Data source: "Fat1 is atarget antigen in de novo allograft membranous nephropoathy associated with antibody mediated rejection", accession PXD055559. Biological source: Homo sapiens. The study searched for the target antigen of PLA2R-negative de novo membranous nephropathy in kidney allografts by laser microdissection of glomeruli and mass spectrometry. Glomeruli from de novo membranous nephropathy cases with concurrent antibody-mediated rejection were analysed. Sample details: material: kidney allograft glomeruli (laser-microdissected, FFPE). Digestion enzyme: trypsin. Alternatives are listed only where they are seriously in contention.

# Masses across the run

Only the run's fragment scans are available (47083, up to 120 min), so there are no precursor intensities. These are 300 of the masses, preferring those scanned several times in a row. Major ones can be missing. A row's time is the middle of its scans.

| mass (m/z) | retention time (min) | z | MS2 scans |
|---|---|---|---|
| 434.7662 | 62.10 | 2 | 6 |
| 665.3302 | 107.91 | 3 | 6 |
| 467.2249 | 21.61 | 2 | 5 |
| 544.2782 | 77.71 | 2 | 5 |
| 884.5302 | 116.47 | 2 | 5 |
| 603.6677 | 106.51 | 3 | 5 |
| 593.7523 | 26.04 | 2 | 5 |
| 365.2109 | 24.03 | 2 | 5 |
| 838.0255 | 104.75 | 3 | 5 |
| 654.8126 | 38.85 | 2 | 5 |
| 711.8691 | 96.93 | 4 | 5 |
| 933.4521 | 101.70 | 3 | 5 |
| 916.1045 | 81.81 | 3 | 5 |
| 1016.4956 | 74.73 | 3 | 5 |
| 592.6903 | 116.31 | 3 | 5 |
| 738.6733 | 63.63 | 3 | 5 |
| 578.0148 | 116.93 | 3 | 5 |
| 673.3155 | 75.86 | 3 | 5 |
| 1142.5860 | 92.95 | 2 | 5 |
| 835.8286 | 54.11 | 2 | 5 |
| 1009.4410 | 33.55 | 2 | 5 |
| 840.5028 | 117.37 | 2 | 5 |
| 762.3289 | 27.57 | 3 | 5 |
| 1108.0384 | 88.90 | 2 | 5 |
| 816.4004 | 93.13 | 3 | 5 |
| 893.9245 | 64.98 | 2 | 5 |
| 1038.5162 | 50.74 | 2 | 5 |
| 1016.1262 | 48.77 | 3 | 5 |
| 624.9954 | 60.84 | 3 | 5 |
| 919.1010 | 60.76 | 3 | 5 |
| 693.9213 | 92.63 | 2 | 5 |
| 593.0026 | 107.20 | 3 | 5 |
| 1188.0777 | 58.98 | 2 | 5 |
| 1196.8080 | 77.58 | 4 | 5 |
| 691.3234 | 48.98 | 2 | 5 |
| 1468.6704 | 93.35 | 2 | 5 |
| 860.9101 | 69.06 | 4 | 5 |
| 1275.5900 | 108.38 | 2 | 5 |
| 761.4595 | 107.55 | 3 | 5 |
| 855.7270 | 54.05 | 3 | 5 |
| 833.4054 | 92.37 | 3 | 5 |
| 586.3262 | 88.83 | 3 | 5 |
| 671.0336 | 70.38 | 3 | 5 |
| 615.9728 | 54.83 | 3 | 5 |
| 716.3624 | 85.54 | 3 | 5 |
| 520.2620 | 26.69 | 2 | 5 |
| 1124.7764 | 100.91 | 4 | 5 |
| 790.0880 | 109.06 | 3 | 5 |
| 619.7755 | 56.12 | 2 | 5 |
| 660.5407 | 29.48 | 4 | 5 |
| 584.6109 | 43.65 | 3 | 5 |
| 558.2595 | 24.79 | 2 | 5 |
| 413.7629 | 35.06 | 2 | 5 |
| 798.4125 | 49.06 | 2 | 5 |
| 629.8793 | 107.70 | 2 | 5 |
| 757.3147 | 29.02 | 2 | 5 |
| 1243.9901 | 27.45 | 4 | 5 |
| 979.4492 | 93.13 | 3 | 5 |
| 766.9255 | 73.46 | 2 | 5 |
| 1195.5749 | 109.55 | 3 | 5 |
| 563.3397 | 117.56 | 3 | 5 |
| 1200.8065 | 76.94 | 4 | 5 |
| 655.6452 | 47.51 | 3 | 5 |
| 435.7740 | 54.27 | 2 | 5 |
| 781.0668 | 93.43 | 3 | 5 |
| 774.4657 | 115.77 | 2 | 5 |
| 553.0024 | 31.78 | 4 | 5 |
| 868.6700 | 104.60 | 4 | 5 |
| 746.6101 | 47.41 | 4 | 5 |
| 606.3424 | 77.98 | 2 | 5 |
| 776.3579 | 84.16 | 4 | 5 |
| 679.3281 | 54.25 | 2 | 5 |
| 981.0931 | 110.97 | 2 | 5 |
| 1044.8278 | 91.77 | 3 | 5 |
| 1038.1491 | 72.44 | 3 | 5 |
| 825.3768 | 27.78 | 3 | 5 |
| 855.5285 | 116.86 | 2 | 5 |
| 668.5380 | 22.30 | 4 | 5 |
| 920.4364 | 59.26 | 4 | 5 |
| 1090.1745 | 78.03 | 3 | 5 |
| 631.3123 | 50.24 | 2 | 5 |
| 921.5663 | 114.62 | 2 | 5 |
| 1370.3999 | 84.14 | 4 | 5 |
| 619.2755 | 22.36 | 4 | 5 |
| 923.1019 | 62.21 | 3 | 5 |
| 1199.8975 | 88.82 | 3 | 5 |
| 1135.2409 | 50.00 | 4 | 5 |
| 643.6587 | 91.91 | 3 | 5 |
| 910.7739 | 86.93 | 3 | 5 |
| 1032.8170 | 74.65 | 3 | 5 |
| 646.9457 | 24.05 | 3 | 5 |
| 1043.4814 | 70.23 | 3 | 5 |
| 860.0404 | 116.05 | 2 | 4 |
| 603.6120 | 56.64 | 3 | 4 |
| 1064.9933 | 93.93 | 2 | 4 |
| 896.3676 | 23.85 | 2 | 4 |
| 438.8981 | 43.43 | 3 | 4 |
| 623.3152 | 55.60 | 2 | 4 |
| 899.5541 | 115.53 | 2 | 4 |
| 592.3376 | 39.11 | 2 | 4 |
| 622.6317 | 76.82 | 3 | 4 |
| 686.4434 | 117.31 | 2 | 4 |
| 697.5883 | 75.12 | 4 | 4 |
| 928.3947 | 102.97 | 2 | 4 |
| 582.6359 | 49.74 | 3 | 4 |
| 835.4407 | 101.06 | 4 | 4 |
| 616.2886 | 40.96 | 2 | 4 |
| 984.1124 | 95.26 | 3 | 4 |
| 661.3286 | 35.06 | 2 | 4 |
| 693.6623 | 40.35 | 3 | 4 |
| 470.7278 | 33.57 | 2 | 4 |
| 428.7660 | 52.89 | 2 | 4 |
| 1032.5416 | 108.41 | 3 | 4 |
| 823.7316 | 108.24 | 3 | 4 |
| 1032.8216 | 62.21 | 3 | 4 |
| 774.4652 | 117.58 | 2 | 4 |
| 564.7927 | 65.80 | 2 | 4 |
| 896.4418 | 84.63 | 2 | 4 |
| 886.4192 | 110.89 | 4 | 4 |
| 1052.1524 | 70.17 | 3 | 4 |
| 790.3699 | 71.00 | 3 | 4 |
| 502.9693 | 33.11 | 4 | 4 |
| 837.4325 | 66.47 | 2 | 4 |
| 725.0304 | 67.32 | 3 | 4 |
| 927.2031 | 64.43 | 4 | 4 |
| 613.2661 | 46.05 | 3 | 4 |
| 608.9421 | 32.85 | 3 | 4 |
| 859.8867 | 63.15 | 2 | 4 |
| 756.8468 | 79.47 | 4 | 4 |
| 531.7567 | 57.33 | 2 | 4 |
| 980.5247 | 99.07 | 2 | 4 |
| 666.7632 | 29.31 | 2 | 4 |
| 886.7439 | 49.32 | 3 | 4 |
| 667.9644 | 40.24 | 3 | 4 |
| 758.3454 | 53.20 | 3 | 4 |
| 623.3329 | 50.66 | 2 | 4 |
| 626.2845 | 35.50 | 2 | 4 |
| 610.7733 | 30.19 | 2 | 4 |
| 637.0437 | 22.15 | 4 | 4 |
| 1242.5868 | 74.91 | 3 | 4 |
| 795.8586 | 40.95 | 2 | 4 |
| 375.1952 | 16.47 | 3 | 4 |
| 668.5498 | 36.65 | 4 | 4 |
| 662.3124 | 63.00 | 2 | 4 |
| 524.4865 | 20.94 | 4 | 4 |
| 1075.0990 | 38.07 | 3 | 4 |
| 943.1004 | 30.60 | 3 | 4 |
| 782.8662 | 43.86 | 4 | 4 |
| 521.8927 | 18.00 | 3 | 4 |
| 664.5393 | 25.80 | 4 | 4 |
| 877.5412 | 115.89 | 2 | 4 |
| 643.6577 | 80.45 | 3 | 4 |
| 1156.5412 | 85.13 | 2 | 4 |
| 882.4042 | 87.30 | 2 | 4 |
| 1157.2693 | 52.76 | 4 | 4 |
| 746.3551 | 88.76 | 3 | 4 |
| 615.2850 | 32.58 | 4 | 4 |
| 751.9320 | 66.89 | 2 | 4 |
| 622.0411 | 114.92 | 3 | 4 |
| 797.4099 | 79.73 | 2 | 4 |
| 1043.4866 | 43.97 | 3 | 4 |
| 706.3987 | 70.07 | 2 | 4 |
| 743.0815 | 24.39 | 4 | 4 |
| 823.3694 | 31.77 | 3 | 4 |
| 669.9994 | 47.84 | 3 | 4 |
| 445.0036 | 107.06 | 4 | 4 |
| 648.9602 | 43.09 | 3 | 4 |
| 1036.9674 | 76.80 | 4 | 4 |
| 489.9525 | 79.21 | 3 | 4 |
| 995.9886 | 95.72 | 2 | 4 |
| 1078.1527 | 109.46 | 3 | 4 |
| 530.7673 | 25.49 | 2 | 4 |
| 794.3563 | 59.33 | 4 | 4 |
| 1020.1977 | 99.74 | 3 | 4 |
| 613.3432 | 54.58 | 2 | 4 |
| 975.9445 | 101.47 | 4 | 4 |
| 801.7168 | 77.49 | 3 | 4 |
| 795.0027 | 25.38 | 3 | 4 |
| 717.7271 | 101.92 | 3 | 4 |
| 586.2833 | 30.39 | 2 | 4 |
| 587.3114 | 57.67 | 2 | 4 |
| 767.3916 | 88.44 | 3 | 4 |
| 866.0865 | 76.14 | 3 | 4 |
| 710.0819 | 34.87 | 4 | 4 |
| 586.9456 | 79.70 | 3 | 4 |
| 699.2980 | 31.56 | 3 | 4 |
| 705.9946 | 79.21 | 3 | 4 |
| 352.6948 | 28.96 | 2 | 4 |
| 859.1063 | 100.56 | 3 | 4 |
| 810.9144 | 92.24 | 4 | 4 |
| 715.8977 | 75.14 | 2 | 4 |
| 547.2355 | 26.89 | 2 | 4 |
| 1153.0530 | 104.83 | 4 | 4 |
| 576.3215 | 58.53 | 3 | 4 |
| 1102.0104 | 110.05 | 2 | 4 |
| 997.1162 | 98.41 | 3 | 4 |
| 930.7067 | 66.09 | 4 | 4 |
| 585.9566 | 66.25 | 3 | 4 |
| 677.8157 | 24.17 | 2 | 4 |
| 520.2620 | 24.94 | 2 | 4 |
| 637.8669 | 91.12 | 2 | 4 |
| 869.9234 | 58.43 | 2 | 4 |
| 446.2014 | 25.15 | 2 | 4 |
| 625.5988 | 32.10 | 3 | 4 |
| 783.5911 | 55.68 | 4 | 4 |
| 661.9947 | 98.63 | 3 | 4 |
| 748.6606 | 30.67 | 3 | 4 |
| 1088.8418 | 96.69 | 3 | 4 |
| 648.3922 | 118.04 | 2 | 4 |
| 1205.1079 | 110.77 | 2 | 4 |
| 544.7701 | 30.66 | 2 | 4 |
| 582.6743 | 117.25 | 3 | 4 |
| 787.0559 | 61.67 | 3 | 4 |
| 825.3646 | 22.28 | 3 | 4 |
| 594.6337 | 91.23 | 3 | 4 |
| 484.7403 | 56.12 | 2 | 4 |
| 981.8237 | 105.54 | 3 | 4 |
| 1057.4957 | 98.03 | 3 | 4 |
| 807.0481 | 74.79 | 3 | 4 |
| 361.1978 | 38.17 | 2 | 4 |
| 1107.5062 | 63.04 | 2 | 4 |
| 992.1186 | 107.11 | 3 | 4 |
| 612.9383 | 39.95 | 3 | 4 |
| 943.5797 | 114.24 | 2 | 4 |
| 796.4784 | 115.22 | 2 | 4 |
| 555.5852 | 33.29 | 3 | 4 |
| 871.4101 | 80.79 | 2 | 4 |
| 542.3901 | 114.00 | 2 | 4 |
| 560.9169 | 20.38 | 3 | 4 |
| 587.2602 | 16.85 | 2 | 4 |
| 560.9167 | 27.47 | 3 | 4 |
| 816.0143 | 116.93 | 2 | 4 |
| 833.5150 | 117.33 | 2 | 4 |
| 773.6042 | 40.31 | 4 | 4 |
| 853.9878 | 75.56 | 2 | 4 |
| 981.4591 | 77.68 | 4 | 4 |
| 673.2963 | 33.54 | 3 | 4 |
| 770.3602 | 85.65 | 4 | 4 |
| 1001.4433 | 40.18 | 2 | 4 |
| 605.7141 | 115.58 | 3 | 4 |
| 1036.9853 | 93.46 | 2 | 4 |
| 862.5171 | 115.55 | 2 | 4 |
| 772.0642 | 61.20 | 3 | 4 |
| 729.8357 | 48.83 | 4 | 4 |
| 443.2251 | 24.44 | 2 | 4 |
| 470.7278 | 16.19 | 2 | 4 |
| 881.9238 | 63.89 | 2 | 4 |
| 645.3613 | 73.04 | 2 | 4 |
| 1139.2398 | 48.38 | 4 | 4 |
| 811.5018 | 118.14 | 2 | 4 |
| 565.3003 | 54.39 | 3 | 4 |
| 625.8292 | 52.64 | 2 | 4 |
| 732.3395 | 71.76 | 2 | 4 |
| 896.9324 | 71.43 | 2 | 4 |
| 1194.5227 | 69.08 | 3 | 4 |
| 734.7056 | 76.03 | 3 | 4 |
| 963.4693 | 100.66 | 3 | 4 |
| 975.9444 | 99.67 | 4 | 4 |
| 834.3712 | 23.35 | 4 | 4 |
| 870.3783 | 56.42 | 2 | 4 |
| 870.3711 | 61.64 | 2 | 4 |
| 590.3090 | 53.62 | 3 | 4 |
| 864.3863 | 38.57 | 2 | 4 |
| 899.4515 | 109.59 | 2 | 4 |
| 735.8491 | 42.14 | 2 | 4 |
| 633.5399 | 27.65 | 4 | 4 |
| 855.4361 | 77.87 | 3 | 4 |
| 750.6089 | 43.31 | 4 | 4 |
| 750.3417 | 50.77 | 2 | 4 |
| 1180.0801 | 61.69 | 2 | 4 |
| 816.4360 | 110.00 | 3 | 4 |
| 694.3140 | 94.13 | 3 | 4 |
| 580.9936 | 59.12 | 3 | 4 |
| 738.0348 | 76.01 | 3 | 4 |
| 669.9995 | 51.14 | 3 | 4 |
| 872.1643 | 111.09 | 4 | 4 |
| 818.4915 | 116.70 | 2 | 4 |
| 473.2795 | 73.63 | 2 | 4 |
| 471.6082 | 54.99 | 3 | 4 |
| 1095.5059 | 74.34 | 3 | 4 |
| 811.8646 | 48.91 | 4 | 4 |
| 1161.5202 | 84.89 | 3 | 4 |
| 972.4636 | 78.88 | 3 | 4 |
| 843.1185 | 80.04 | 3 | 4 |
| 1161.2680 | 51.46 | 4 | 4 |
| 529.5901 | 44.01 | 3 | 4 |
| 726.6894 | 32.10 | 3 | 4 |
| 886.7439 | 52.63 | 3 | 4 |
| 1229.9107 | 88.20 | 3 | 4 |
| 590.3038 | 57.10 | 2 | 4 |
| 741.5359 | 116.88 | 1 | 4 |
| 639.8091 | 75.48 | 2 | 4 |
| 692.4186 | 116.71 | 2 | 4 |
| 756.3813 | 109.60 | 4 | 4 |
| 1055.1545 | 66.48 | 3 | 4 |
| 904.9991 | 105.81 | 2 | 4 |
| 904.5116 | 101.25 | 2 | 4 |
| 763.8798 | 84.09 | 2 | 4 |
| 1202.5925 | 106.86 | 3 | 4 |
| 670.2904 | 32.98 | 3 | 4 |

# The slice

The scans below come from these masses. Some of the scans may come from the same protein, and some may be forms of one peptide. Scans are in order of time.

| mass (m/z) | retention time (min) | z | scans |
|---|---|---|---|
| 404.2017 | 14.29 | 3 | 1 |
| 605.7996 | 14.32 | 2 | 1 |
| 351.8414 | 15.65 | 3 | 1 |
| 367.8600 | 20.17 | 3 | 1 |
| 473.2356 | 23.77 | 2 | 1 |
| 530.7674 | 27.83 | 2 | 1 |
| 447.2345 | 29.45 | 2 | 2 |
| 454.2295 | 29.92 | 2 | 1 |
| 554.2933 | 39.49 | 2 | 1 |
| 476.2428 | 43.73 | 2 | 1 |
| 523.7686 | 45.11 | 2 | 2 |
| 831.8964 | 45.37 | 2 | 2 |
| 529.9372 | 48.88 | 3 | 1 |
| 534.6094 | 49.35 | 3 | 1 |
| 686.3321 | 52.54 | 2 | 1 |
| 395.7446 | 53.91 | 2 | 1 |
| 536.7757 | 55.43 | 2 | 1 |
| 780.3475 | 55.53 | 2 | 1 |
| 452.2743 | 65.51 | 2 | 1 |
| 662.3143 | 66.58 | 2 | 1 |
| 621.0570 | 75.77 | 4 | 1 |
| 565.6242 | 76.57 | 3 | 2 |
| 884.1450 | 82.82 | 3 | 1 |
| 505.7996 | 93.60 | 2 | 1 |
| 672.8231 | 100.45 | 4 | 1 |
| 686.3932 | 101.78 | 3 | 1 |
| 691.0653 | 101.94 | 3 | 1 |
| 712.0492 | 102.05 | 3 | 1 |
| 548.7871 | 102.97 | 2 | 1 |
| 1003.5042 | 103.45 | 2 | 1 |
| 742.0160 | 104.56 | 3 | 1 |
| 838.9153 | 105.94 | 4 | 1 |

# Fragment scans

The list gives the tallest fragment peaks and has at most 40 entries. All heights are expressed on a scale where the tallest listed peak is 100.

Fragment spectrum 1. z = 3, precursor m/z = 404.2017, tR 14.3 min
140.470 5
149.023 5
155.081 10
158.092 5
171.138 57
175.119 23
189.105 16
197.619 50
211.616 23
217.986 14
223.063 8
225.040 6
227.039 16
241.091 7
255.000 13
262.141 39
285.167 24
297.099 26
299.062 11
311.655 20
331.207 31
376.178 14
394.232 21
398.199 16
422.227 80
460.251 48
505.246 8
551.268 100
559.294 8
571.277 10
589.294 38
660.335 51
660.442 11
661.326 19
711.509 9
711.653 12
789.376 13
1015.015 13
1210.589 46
Suggested sequence: RQHEAEEGVR (high)
From: Plectin (PLEC, Q15149)
Explained peaks: y1-NH3+ at 158.092 | y1+ at 175.119 | b3++ at 211.616 | b2+ at 285.167 | b5++ at 311.655 | y3+ at 331.207 | b6++ at 376.178 | a3+ at 394.232 | precursor-H2O+++ at 398.199 | b3+ at 422.227 | y4+ at 460.251 | b4+ at 551.268 | y5-H2O+ at 571.277 | y5+ at 589.294 | y6+ at 660.335 | y7+ at 789.376 | precursor+ at 1210.589

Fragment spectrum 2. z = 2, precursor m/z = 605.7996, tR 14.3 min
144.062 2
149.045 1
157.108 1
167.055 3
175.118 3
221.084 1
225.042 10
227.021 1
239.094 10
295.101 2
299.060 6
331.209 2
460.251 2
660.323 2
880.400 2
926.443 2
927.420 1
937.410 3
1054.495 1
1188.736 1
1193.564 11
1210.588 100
The same neutral mass as scan 1, in a different charge state and at about the same time. Shared peaks include scan 1's y1+, y3+, y4+ and y6+.
Suggested sequence: RQHEAEEGVR (fairly high)
From: Plectin (PLEC, Q15149)
Explained peaks: y1-H2O+ at 157.108 | y1+ at 175.118 | y3+ at 331.209 | y4+ at 460.251 | y6+ at 660.323 | b7+ at 880.400 | y8+ at 926.443 | b8+ at 937.410 | y9+ at 1054.495 | precursor+ at 1210.588

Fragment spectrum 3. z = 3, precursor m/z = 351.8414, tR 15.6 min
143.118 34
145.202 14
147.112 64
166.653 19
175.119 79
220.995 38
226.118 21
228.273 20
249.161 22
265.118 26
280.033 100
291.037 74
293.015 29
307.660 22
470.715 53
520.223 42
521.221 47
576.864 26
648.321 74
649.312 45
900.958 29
Suggested sequence: IYEKDEEK (high)
From: Glyoxalase domain-containing protein 4 (GLOD4, Q9HC38)
Explained peaks: y1+ at 147.112 | a2+ at 249.161 | y7++ at 470.715 | y4+ at 520.223 | y5+ at 648.321 | b5+ at 649.312

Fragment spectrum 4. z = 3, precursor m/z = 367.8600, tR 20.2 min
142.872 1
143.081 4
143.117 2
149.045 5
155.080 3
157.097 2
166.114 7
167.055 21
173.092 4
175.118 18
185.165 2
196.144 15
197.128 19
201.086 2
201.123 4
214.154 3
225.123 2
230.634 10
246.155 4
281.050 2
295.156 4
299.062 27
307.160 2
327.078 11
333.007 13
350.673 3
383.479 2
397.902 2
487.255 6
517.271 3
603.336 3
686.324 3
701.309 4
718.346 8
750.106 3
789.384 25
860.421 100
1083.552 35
Suggested sequence: QLAAEEERR (high)
From: Plectin (PLEC, Q15149)
Explained peaks: int. AA at 143.081 | y2++ at 166.114 | int. AE-CO at 173.092 | y1+ at 175.118 | int. AE at 201.086 | a2+ at 214.154 | b2-NH3+ at 225.123 | y3++ at 230.634 | y4++ at 295.156 | y5-H2O++ at 350.673 | y8++ at 487.255 | y5+ at 718.346 | y6+ at 789.384 | y7+ at 860.421

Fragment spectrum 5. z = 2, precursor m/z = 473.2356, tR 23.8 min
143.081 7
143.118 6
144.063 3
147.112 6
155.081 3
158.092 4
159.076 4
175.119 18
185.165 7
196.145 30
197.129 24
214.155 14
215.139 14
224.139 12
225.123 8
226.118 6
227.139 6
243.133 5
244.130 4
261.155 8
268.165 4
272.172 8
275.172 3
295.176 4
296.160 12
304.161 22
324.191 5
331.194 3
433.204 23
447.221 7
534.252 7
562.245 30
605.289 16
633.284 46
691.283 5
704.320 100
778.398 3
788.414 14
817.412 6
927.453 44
Relative to scan 4, the neutral mass is about 156.10 Da lighter. Recurring here: scan 4's y1+. Shifted by that mass: scan 4's y5+ to 562.245 (y4+ here), y6+ to 633.284 (y5+ here), y7+ to 704.320 (y6+ here).
Suggested sequence: QLAAEEER (high)
From: Plectin (PLEC, Q15149)
Explained peaks: int. AA at 143.081 | y1-NH3+ at 158.092 | y1+ at 175.119 | a2+ at 214.155 | b2-H2O+ at 224.139 | b2-NH3+ at 225.123 | b3-H2O+ at 295.176 | b3-NH3+ at 296.160 | y2+ at 304.161 | y3+ at 433.204 | y4+ at 562.245 | y5+ at 633.284 | y6+ at 704.320 | y7+ at 817.412

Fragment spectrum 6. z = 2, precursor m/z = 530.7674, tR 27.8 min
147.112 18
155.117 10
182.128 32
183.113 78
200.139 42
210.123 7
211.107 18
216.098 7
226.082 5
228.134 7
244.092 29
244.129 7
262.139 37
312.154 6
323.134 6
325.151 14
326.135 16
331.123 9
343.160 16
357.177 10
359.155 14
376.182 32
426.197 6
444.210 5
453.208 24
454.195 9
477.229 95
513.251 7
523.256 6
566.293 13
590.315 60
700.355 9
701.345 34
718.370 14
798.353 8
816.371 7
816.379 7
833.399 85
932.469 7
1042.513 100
Suggested sequence: QVDQLTNDK (high)
From: Vimentin (VIM, P08670)
Explained peaks: y1+ at 147.112 | a2+ at 200.139 | b2-H2O+ at 210.123 | b2-NH3+ at 211.107 | int. TN at 216.098 | b2+ at 228.134 | int. DQ at 244.092 | y2-H2O+ at 244.129 | y2+ at 262.139 | b3-H2O+ at 325.151 | b3-NH3+ at 326.135 | int. TND at 331.123 | b3+ at 343.160 | int. DQL at 357.177 | y3-NH3+ at 359.155 | y3+ at 376.182 | int. LTND at 444.210 | b4-H2O+ at 453.208 | b4-NH3+ at 454.195 | y4+ at 477.229 | b5-H2O+ at 566.293 | y5+ at 590.315 | y6-H2O+ at 700.355 | y6-NH3+ at 701.345 | y6+ at 718.370 | y7-NH3+ at 816.371 | y7+ at 833.399 | y8+ at 932.469

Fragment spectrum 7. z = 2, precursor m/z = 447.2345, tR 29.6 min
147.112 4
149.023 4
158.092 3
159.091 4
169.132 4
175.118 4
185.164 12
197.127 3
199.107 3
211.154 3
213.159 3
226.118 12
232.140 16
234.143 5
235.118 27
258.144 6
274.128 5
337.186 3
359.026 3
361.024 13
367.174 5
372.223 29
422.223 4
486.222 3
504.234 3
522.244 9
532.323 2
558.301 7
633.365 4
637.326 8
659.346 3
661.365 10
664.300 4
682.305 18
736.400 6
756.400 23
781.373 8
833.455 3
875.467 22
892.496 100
Suggested sequence: HPTWPQK (high)
From: Collagen alpha-1(XVIII) chain (COL18A1, P39060)
Explained peaks: y1+ at 147.112 | immonium W at 159.091 | b2+ at 235.118 | y2-NH3+ at 258.144 | y3+ at 372.223 | b4-H2O+ at 504.234 | b4+ at 522.244 | y4+ at 558.301 | y5+ at 659.346 | y6+ at 756.400

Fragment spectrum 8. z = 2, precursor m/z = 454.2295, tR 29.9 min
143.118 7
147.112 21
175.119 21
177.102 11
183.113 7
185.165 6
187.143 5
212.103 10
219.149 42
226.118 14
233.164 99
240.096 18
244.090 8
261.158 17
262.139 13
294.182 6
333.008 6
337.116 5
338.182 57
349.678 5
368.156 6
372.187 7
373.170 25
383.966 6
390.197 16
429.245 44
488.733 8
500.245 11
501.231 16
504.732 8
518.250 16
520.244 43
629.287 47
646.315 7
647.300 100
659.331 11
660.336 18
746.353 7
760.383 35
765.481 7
Suggested sequence: FLEQQN[+0.9840]K (high)
From: Vimentin (VIM, P08670) (or a close relative)
Explained peaks: y1+ at 147.112 | a2+ at 233.164 | int. QN[+0.9840] at 244.090 | b2+ at 261.158 | y2+ at 262.139 | b3-H2O+ at 372.187 | y3-NH3+ at 373.170 | b3+ at 390.197 | b4-H2O+ at 500.245 | b4-NH3+ at 501.231 | y4+ at 518.250 | b5-NH3+ at 629.287 | b5+ at 646.315 | y5+ at 647.300 | y6+ at 760.383

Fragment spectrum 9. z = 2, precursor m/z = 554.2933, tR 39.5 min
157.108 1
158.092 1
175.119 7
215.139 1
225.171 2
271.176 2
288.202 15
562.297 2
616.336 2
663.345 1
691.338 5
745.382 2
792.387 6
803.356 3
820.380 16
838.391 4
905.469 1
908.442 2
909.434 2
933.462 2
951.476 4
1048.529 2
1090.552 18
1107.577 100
Suggested sequence: RLYEEEIR (high)
From: Keratin, type II cuticular Hb6 (KRT86, O43790) (or a close relative), a common contaminant
Explained peaks: y1-H2O+ at 157.108 | y1-NH3+ at 158.092 | y1+ at 175.119 | y2-NH3+ at 271.176 | y2+ at 288.202 | b4+ at 562.297 | a5+ at 663.345 | b5+ at 691.338 | a6+ at 792.387 | b6-NH3+ at 803.356 | b6+ at 820.380 | y6+ at 838.391 | a7+ at 905.469 | b7+ at 933.462 | y7+ at 951.476 | precursor+ at 1107.577

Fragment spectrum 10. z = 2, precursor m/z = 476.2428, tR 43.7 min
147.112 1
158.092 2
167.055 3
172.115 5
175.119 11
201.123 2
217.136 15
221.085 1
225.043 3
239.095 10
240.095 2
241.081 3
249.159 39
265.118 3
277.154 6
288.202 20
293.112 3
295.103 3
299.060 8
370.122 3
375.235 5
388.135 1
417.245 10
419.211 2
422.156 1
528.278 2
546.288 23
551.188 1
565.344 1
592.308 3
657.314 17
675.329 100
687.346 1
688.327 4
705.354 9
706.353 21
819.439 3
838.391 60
Compared with scan 9, this peptide measures about 156.10 Da lighter. Shared peaks include that scan's y1+, y2+ and y6+.
Suggested sequence: LYEEEIR (medium); alternatively LYEEELR (very low)
From: Keratin, type II cuticular Hb6 (KRT86, O43790) (or a close relative), a common contaminant
Explained peaks, assuming the first: y1-NH3+ at 158.092 | y1+ at 175.119 | a2+ at 249.159 | int. YE-CO at 265.118 | b2+ at 277.154 | y2+ at 288.202 | int. YE at 293.112 | int. EEE-H2O at 370.122 | int. EEE at 388.135 | y3+ at 417.245 | int. YEE at 422.156 | y4-H2O+ at 528.278 | y4+ at 546.288 | y5-H2O+ at 657.314 | y5+ at 675.329 | y6+ at 838.391

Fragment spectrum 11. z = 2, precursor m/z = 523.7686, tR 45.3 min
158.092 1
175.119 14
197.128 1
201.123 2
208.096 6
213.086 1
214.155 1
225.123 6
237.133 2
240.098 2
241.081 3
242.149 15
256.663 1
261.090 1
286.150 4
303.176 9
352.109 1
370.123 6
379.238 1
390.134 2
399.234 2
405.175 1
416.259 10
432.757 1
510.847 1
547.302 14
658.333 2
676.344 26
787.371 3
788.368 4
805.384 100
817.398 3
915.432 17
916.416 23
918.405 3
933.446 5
Suggested sequence: LQEEMLQR (high)
From: Vimentin (VIM, P08670)
Explained peaks: y1-NH3+ at 158.092 | y1+ at 175.119 | a2+ at 214.155 | b2-NH3+ at 225.123 | b2+ at 242.149 | int. EM at 261.090 | y2-NH3+ at 286.150 | y2+ at 303.176 | int. EEM at 390.134 | y3-NH3+ at 399.234 | y3+ at 416.259 | y4+ at 547.302 | y5-H2O+ at 658.333 | y5+ at 676.344 | y6-H2O+ at 787.371 | y6-NH3+ at 788.368 | y6+ at 805.384 | y7-H2O+ at 915.432 | y7-NH3+ at 916.416 | y7+ at 933.446

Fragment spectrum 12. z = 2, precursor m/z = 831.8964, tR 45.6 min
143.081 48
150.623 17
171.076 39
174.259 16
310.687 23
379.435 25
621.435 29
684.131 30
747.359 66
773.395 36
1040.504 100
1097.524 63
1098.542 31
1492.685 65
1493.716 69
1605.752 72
Suggested sequence: GP[+15.9949]P[+15.9949]GPQGPP[+15.9949]GPP[+15.9949]GPSFR (very low)
From: Collagen alpha-1(XVIII) chain (COL18A1, P39060), if the peptide is right
Explained peaks: a2+ at 143.081 | b2+ at 171.076 | y7+ at 773.395 | y10+ at 1040.504 | y11+ at 1097.524 | y15+ at 1492.685 | y16+ at 1605.752

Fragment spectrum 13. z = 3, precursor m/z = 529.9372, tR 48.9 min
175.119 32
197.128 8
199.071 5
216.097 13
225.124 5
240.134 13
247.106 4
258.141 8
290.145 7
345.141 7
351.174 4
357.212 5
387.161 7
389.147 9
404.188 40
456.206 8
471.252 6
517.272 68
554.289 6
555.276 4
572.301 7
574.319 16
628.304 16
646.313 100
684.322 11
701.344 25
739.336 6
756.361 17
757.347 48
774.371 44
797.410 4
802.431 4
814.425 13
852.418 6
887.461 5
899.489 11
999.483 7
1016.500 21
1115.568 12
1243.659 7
Suggested sequence: TNEKVELQELNDR (high)
From: Vimentin (VIM, P08670) (or a close relative)
Explained peaks: y1+ at 175.119 | b2-NH3+ at 199.071 | b2+ at 216.097 | y2+ at 290.145 | b3+ at 345.141 | b6++ at 351.174 | int. EKV at 357.212 | y3-NH3+ at 387.161 | y3+ at 404.188 | b4-NH3+ at 456.206 | int. NEKV at 471.252 | y4+ at 517.272 | b5-H2O+ at 554.289 | b5-NH3+ at 555.276 | b5+ at 572.301 | y5-H2O+ at 628.304 | y5+ at 646.313 | b6-NH3+ at 684.322 | b6+ at 701.344 | y6-H2O+ at 756.361 | y6-NH3+ at 757.347 | y6+ at 774.371 | b7+ at 814.425 | y7+ at 887.461 | y8+ at 1016.500 | y9+ at 1115.568 | y10+ at 1243.659

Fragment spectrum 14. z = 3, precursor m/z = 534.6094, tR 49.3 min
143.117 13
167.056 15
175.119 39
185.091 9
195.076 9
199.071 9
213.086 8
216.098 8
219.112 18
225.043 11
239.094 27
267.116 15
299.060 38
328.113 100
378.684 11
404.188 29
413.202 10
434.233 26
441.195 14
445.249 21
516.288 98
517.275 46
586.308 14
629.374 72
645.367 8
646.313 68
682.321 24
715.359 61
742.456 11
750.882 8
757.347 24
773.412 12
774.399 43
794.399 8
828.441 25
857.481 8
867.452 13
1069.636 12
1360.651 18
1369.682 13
Against scan 13, the neutral mass is about 14.02 Da heavier. Recurring here: scan 13's b2+, y1+, y3+, y4+ and y5+. Moved by the same mass: scan 13's b6+ to 715.359, b7+ to 828.441.
Suggested sequence: TNEK[+14.0157]VELQELNDR (medium); alternatively TNE[+14.0157]KVELQELNDR (very low)
From: Vimentin (VIM, P08670) (or a close relative)
Explained peaks, assuming the first: y1+ at 175.119 | b2-NH3+ at 199.071 | b2+ at 216.098 | b3-NH3+ at 328.113 | y6-H2O++ at 378.684 | y3+ at 404.188 | y4+ at 517.275 | y5+ at 646.313 | b6+ at 715.359 | y12++ at 750.882 | y6-NH3+ at 757.347 | b7+ at 828.441 | y11-NH3+ at 1369.682

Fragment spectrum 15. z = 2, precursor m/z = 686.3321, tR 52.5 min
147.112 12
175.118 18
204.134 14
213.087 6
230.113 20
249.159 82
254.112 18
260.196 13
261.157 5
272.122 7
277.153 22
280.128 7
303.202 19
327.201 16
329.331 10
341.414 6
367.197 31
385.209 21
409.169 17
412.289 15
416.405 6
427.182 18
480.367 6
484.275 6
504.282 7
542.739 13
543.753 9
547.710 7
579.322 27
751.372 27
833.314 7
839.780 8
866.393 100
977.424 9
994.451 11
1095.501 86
Suggested sequence: YITQS[+27.9949]GDYQLR (fairly high)
From: AP-1 complex subunit mu-2 (AP1M2, Q9Y6Q5)
Explained peaks: y1+ at 175.118 | int. TQ at 230.113 | a2+ at 249.159 | b2+ at 277.153 | y4+ at 579.322 | y6+ at 751.372 | y7+ at 866.393 | y8-NH3+ at 977.424 | y8+ at 994.451 | y9+ at 1095.501

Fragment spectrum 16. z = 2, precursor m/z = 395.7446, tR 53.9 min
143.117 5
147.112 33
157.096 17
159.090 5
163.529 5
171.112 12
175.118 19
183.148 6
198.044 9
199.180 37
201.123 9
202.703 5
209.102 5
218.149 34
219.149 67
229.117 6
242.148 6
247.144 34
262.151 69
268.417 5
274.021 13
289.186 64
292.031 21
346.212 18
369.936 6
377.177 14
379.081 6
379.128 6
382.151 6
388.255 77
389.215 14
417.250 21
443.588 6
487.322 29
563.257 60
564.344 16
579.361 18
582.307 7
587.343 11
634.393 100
Suggested sequence: GVFVVAAK (high)
From: 3-ketoacyl-CoA thiolase, mitochondrial (ACAA2, P42765)
Explained peaks: int. VA-CO at 143.117 | y1+ at 147.112 | b2+ at 157.096 | int. VA at 171.112 | y2-NH3+ at 201.123 | y2+ at 218.149 | int. VF-CO at 219.149 | int. VAA at 242.148 | int. VF at 247.144 | y3+ at 289.186 | int. VFV at 346.212 | y4+ at 388.255 | int. FVVA at 417.250 | y5+ at 487.322 | y6+ at 634.393

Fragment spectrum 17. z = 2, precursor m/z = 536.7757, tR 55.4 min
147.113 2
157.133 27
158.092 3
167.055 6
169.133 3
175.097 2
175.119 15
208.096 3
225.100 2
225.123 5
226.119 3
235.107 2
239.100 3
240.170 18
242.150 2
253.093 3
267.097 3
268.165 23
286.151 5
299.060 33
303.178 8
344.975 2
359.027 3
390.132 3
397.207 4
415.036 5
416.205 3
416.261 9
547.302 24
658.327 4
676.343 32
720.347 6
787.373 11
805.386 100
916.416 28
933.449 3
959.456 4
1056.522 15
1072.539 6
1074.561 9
Compared with scan 11, this peptide measures about 26.01 Da heavier. The peaks in common include scan 11's y1+, y2+, y3+, y4+, y5+, y6+ and y7+. Moved by the same mass: scan 11's b2+ to 268.165.
Suggested sequence: [+26.0157]-LQEEMLQR (fairly high)
From: Vimentin (VIM, P08670)
Explained peaks: y1-NH3+ at 158.092 | y1+ at 175.119 | a2+ at 240.170 | int. LQ at 242.150 | b2+ at 268.165 | y2-NH3+ at 286.151 | y2+ at 303.178 | int. EEM at 390.132 | b3+ at 397.207 | y3+ at 416.261 | y4+ at 547.302 | y5-H2O+ at 658.327 | y5+ at 676.343 | y6-H2O+ at 787.373 | y6+ at 805.386 | y7-NH3+ at 916.416 | y7+ at 933.449 | precursor+ at 1072.539

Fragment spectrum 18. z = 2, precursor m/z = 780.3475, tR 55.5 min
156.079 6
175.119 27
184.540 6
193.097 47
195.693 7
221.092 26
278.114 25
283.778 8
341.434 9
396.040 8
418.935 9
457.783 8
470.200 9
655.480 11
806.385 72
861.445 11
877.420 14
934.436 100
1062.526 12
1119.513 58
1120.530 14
Suggested sequence: GYGYGQGAGTLNMDR (high)
From: Cysteine and glycine-rich protein 2 (CSRP2, Q16527)
Explained peaks: y1+ at 175.119 | a2+ at 193.097 | b2+ at 221.092 | b3+ at 278.114 | y7+ at 806.385 | y8+ at 877.420 | y9+ at 934.436 | y11+ at 1119.513

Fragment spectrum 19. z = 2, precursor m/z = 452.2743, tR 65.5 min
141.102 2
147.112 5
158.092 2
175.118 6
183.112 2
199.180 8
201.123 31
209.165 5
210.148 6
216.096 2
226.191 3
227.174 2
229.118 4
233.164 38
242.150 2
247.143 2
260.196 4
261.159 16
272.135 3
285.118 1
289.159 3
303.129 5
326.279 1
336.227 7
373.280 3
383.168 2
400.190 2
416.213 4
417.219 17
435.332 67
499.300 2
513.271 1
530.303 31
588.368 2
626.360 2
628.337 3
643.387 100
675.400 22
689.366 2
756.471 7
Suggested sequence: FILIQNR (high)
From: AP-2 complex subunit sigma (AP2S1, P53680)
Explained peaks: y1-NH3+ at 158.092 | y1+ at 175.118 | int. IL-CO at 199.180 | int. IL at 227.174 | a2+ at 233.164 | int. IQ at 242.150 | b2+ at 261.159 | y2-NH3+ at 272.135 | y2+ at 289.159 | y3-NH3+ at 400.190 | y3+ at 417.219 | y4-NH3+ at 513.271 | y4+ at 530.303 | y5-NH3+ at 626.360 | y5+ at 643.387 | y6+ at 756.471

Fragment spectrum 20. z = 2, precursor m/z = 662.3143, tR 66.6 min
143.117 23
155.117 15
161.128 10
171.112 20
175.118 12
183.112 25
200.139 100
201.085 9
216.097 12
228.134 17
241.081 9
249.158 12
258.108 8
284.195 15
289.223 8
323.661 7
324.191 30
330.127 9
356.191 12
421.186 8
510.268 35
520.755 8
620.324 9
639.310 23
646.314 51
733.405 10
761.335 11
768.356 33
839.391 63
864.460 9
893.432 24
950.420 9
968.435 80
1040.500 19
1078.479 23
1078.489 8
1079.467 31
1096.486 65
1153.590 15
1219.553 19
Suggested sequence: unidentified

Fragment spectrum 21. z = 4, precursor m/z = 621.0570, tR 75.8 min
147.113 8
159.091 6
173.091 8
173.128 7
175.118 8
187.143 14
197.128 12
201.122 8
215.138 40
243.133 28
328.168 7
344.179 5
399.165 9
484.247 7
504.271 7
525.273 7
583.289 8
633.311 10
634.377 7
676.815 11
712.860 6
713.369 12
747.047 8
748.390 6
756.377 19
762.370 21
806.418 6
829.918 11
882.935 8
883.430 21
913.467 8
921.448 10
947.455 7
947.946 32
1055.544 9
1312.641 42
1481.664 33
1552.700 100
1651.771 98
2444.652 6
Suggested sequence: LEMTLEIVAESEHEERPAGQGR (fairly high)
From: Dysferlin (DYSF, O75923)
Explained peaks: y1+ at 175.118 | a2+ at 215.138 | b2+ at 243.133 | int. TLE at 344.179 | y12++ at 676.815 | y16++ at 882.935 | y17++ at 947.455 | y13+ at 1481.664 | y14+ at 1552.700 | y15+ at 1651.771

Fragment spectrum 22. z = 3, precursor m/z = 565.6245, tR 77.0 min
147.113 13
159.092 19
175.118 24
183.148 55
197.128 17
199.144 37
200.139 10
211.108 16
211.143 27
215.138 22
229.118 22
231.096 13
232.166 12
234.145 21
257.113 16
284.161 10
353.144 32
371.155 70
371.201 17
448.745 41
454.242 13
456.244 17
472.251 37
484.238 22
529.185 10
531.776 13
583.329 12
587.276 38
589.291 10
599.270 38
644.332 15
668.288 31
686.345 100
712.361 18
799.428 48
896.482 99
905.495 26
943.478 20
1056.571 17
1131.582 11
Suggested sequence: [+26.0157]-ETNLDSLPLVDTHSK (fairly high)
From: Vimentin (VIM, P08670)
Explained peaks: y1+ at 147.113 | int. LP-CO at 183.148 | int. LP at 211.143 | a2+ at 229.118 | y2+ at 234.145 | b2+ at 257.113 | b3-H2O+ at 353.144 | b3+ at 371.155 | y3+ at 371.201 | y8++ at 448.745 | y4-H2O+ at 454.242 | a4+ at 456.244 | y4+ at 472.251 | b4+ at 484.238 | y5+ at 587.276 | b5+ at 599.270 | b6-H2O+ at 668.288 | y6+ at 686.345 | y7+ at 799.428 | y8+ at 896.482

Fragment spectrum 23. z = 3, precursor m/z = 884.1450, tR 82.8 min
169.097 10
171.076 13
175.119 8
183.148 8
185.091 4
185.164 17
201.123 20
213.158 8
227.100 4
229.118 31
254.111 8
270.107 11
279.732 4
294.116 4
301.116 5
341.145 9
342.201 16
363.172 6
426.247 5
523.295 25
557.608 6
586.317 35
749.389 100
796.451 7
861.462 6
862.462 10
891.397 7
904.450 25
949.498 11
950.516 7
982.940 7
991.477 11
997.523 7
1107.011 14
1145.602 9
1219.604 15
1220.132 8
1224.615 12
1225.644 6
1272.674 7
Suggested sequence: VLPSSLPGHAPGLSLSSTSLPEPGPPR (fairly high)
From: Synaptopodin (SYNPO, Q8N3V7)
Explained peaks: y1+ at 175.119 | a2+ at 185.164 | b2+ at 213.158 | y4+ at 426.247 | y5+ at 523.295 | y7+ at 749.389 | y8+ at 862.462 | y9+ at 949.498 | y19++ at 950.516 | y12+ at 1224.615

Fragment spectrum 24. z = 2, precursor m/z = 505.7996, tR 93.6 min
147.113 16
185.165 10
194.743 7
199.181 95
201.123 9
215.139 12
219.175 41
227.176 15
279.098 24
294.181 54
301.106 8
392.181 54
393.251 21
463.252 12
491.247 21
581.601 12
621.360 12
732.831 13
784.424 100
Suggested sequence: LLYDIVFK (high)
From: Nuclear autoantigen Sp-100 (SP100, P23497)
Explained peaks: y1+ at 147.113 | a2+ at 199.181 | b2+ at 227.176 | int. YD at 279.098 | y2+ at 294.181 | int. LYD at 392.181 | y3+ at 393.251 | int. YDIV at 491.247 | y5+ at 621.360 | y6+ at 784.424

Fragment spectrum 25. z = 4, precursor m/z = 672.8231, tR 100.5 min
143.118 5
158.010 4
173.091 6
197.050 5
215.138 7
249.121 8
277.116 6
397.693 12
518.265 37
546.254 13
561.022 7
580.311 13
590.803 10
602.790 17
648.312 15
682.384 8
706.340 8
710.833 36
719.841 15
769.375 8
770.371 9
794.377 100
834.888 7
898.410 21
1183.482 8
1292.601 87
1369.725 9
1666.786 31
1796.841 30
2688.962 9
Suggested sequence: TLLHDMDAGHLSFVEEVFENQTR (fairly high)
From: Dysferlin (DYSF, O75923)
Explained peaks: b2+ at 215.138 | int. FE-CO at 249.121 | int. FE at 277.116 | y6++ at 397.693 | y4+ at 518.265 | b10++ at 546.254 | b5+ at 580.311 | b11++ at 602.790 | b13-H2O++ at 710.833 | b13++ at 719.841 | b14++ at 769.375 | y6+ at 794.377 | b16++ at 898.410 | b15+ at 1666.786

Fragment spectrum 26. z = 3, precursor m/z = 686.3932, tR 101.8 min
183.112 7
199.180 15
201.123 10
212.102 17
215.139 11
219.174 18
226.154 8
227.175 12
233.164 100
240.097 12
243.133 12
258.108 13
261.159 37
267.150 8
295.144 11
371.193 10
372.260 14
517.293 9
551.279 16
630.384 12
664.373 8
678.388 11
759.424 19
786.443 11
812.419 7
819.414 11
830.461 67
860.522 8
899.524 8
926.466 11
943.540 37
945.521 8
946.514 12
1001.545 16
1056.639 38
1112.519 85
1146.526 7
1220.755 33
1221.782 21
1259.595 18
Suggested sequence: FLEQQNKILLAELEQLK (fairly high)
From: Vimentin (VIM, P08670)
Explained peaks: int. IL-CO at 199.180 | int. LE-CO at 215.139 | int. IL at 227.175 | a2+ at 233.164 | int. EQ-H2O at 240.097 | int. LE at 243.133 | int. EQ at 258.108 | b2+ at 261.159 | int. LEQ at 371.193 | y4+ at 517.293 | y5+ at 630.384 | y6+ at 759.424 | y7+ at 830.461 | y8+ at 943.540 | b8+ at 1001.545 | y9+ at 1056.639

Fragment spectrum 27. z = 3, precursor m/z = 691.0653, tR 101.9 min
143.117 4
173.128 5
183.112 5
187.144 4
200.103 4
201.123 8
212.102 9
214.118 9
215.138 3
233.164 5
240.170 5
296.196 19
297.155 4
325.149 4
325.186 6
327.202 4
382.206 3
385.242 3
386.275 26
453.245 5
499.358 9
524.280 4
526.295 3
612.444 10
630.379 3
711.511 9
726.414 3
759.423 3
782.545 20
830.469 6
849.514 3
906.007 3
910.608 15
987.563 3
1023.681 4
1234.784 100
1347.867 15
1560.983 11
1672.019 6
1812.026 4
Suggested sequence: FLEQQNK[+14.0157]ILLAELEQLK (very low); alternatively FLE[+14.0157]QQNKILLAELEQLK (very low)
From: Vimentin (VIM, P08670), if the peptide is right
Explained peaks, assuming the first: a2+ at 233.164 | y5+ at 630.379 | y6+ at 759.423 | y7+ at 830.469 | y15++ at 906.007 | b15+ at 1812.026

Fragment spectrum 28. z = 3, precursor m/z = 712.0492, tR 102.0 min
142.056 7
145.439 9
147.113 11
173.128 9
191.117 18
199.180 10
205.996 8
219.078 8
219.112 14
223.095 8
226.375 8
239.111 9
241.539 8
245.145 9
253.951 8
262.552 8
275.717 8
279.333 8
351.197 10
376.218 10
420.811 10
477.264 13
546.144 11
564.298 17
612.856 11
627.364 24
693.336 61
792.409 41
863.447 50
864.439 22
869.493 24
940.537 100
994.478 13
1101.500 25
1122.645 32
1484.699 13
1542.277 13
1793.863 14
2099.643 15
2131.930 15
Suggested sequence: K[+14.0157]ELLELEALSMAVESTGTAK (low); alternatively KE[+14.0157]LLELEALSMAVESTGTAK (very low); alternatively KELLE[+14.0157]LEALSMAVESTGTAK (very low)
From: Major vault protein (MVP, Q14764)
Explained peaks, assuming the first: y1+ at 147.113 | int. SM at 219.078 | y4+ at 376.218 | y5+ at 477.264 | y6+ at 564.298 | b5+ at 627.364 | y7+ at 693.336 | y8+ at 792.409 | y9+ at 863.447 | b7+ at 869.493 | b8+ at 940.537 | y10+ at 994.478 | b10-H2O+ at 1122.645

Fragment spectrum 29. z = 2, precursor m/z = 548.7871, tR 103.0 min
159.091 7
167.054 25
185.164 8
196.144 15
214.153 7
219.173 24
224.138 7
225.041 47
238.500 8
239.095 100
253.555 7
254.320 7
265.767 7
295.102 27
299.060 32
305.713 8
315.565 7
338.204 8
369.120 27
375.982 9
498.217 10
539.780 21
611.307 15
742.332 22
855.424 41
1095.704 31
Suggested sequence: QLLMLQSLE plus a sodium ion in place of a proton (+21.982 Da), site not determined (fairly high)
From: AP-2 complex subunit sigma (AP2S1, P53680)
Explained peaks: a2+ at 214.153 | b2-H2O+ at 224.138 | b3-NH3+ at 338.204 | y4+ at 498.217 | precursor-H2O++ at 539.780 | y5+ at 611.307 | y6+ at 742.332 | y7+ at 855.424

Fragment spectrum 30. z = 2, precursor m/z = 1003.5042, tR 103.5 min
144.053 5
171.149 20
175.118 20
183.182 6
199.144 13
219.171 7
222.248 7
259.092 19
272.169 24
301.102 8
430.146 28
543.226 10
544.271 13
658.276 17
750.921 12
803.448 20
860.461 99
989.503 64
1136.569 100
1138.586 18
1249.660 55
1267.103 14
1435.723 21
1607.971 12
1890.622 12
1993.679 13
Suggested sequence: VVAGDEWLFEGPGTYIPR (high)
From: Major vault protein (MVP, Q14764)
Explained peaks: a2+ at 171.149 | y1+ at 175.118 | b2+ at 199.144 | y2+ at 272.169 | y7+ at 803.448 | y8+ at 860.461 | y9+ at 989.503 | y10+ at 1136.569 | y11+ at 1249.660 | y12+ at 1435.723

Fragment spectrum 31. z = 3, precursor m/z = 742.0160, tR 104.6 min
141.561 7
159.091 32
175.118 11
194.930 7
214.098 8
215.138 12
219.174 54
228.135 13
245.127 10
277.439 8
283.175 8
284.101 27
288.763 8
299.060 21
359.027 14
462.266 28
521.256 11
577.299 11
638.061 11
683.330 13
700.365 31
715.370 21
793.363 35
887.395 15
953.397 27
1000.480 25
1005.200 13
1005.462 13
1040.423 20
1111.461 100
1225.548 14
Suggested sequence: WNPFIDNIIASC[+57.0215]SEDTSVR (high)
From: Coronin-2B (CORO2B, Q9UQ03)
Explained peaks: immonium W at 159.091 | y1+ at 175.118 | int. NI at 228.135 | int. PF at 245.127 | b2-NH3+ at 284.101 | y4+ at 462.266 | y5+ at 577.299 | int. PFIDNI at 700.365 | y7+ at 793.363 | b7+ at 887.395 | y8+ at 953.397 | b8+ at 1000.480 | y9+ at 1040.423 | y10+ at 1111.461

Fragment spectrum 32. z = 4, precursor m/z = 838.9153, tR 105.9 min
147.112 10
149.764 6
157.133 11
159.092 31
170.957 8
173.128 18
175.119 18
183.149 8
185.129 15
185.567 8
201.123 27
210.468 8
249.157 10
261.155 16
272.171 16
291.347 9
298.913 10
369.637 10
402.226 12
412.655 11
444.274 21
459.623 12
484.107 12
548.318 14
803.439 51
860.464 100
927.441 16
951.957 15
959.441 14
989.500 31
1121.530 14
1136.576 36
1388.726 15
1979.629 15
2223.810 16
Against scan 30, this peptide measures about 1346.64 Da heavier. Shared peaks include scan 30's y1+, y2+, y7+, y8+, y9+ and y10+.
Suggested sequence: ALLDFEDKDGDKVVAGDEWLFEGPGTYIPR (fairly high)
From: Major vault protein (MVP, Q14764)
Explained peaks: a2+ at 157.133 | immonium W at 159.092 | y1+ at 175.119 | b2+ at 185.129 | y2+ at 272.171 | y7++ at 402.226 | y4+ at 548.318 | y7+ at 803.439 | y8+ at 860.464 | y9+ at 989.500 | y10+ at 1136.576

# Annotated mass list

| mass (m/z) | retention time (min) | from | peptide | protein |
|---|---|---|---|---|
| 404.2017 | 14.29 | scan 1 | RQHEAEEGVR | PLEC |
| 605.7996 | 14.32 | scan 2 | RQHEAEEGVR | PLEC |
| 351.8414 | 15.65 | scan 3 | IYEKDEEK | GLOD4 |
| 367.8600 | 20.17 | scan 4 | QLAAEEERR | PLEC |
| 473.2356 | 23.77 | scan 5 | QLAAEEER | PLEC |
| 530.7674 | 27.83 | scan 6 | QVDQLTNDK | VIM |
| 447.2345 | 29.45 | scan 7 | HPTWPQK | COL18A1 |
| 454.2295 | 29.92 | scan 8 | FLEQQN[+0.9840]K | VIM (or a close relative) |
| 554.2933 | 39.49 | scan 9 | RLYEEEIR | KRT86 (or a close relative), a contaminant |
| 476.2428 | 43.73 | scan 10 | LYEEEIR (I or L uncertain) | KRT86 (or a close relative), a contaminant |
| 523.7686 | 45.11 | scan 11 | LQEEMLQR | VIM |
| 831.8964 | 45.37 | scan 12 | GP[+15.9949]P[+15.9949]GPQGPP[+15.9949]GPP[+15.9949]GPSFR (only a guess) | COL18A1, if the peptide is right |
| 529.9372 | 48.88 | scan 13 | TNEKVELQELNDR | VIM (or a close relative) |
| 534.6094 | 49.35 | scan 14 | TNEK[+14.0157]VELQELNDR (site uncertain) | VIM (or a close relative) |
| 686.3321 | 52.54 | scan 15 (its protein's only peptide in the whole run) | YITQS[+27.9949]GDYQLR | AP1M2 (rests on one peptide) |
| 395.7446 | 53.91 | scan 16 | GVFVVAAK | ACAA2 |
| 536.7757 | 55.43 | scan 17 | [+26.0157]-LQEEMLQR | VIM |
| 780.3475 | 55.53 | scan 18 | GYGYGQGAGTLNMDR | CSRP2 |
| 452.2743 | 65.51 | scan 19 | FILIQNR | AP2S1 |
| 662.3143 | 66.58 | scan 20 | unknown | - |
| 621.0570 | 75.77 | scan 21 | LEMTLEIVAESEHEERPAGQGR | DYSF |
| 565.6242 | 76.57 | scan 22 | [+26.0157]-ETNLDSLPLVDTHSK | VIM |
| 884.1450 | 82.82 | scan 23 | VLPSSLPGHAPGLSLSSTSLPEPGPPR | SYNPO |
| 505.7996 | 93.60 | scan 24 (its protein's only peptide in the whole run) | LLYDIVFK | SP100 (rests on one peptide) |
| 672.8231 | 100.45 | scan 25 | TLLHDMDAGHLSFVEEVFENQTR | DYSF |
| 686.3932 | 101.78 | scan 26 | FLEQQNKILLAELEQLK | VIM |
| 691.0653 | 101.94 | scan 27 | FLEQQNK[+14.0157]ILLAELEQLK (only a guess) | VIM, if the peptide is right |
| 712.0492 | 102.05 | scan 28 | K[+14.0157]ELLELEALSMAVESTGTAK (site uncertain) | MVP |
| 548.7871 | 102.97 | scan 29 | QLLMLQSLE and a sodium ion in place of a proton (+21.982 Da), position not fixed by the fragments | AP2S1 |
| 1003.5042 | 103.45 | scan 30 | VVAGDEWLFEGPGTYIPR | MVP |
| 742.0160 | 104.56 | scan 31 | WNPFIDNIIASC[+57.0215]SEDTSVR | CORO2B |
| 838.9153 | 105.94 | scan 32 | ALLDFEDKDGDKVVAGDEWLFEGPGTYIPR | MVP |

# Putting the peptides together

- Scans 1, 2, 4 and 5: 3 peptides of Plectin (PLEC, Q15149). These scans cover residues 2111-2119 and 2695-2704 of its 4684 residues.
- Scans 6, 8, 11, 13, 14, 17, 22 and 26: 6 peptides of Vimentin (VIM, P08670). These scans cover residues 101-113, 123-139, 160-168, 189-196 and 425-439 of its 466 residues. 2 of the peptides could also come from a close relative. Scan 27 may belong here too.
- Scans 9 and 10: 2 peptides of Keratin, type II cuticular Hb6 (KRT86, O43790), a common contaminant. These scans cover residues 241-248 of its 486 residues. Each could also come from a close relative.
- Scans 19 and 29: 2 peptides of AP-2 complex subunit sigma (AP2S1, P53680). These scans cover residues 4-10 and 134-142 of its 142 residues.
- Scans 21 and 25: 2 peptides of Dysferlin (DYSF, O75923). These scans cover residues 937-959 and 1985-2006 of its 2080 residues.
- Scans 28, 30 and 32: 3 peptides of Major vault protein (MVP, Q14764). These scans cover residues 125-154 and 704-723 of its 893 residues.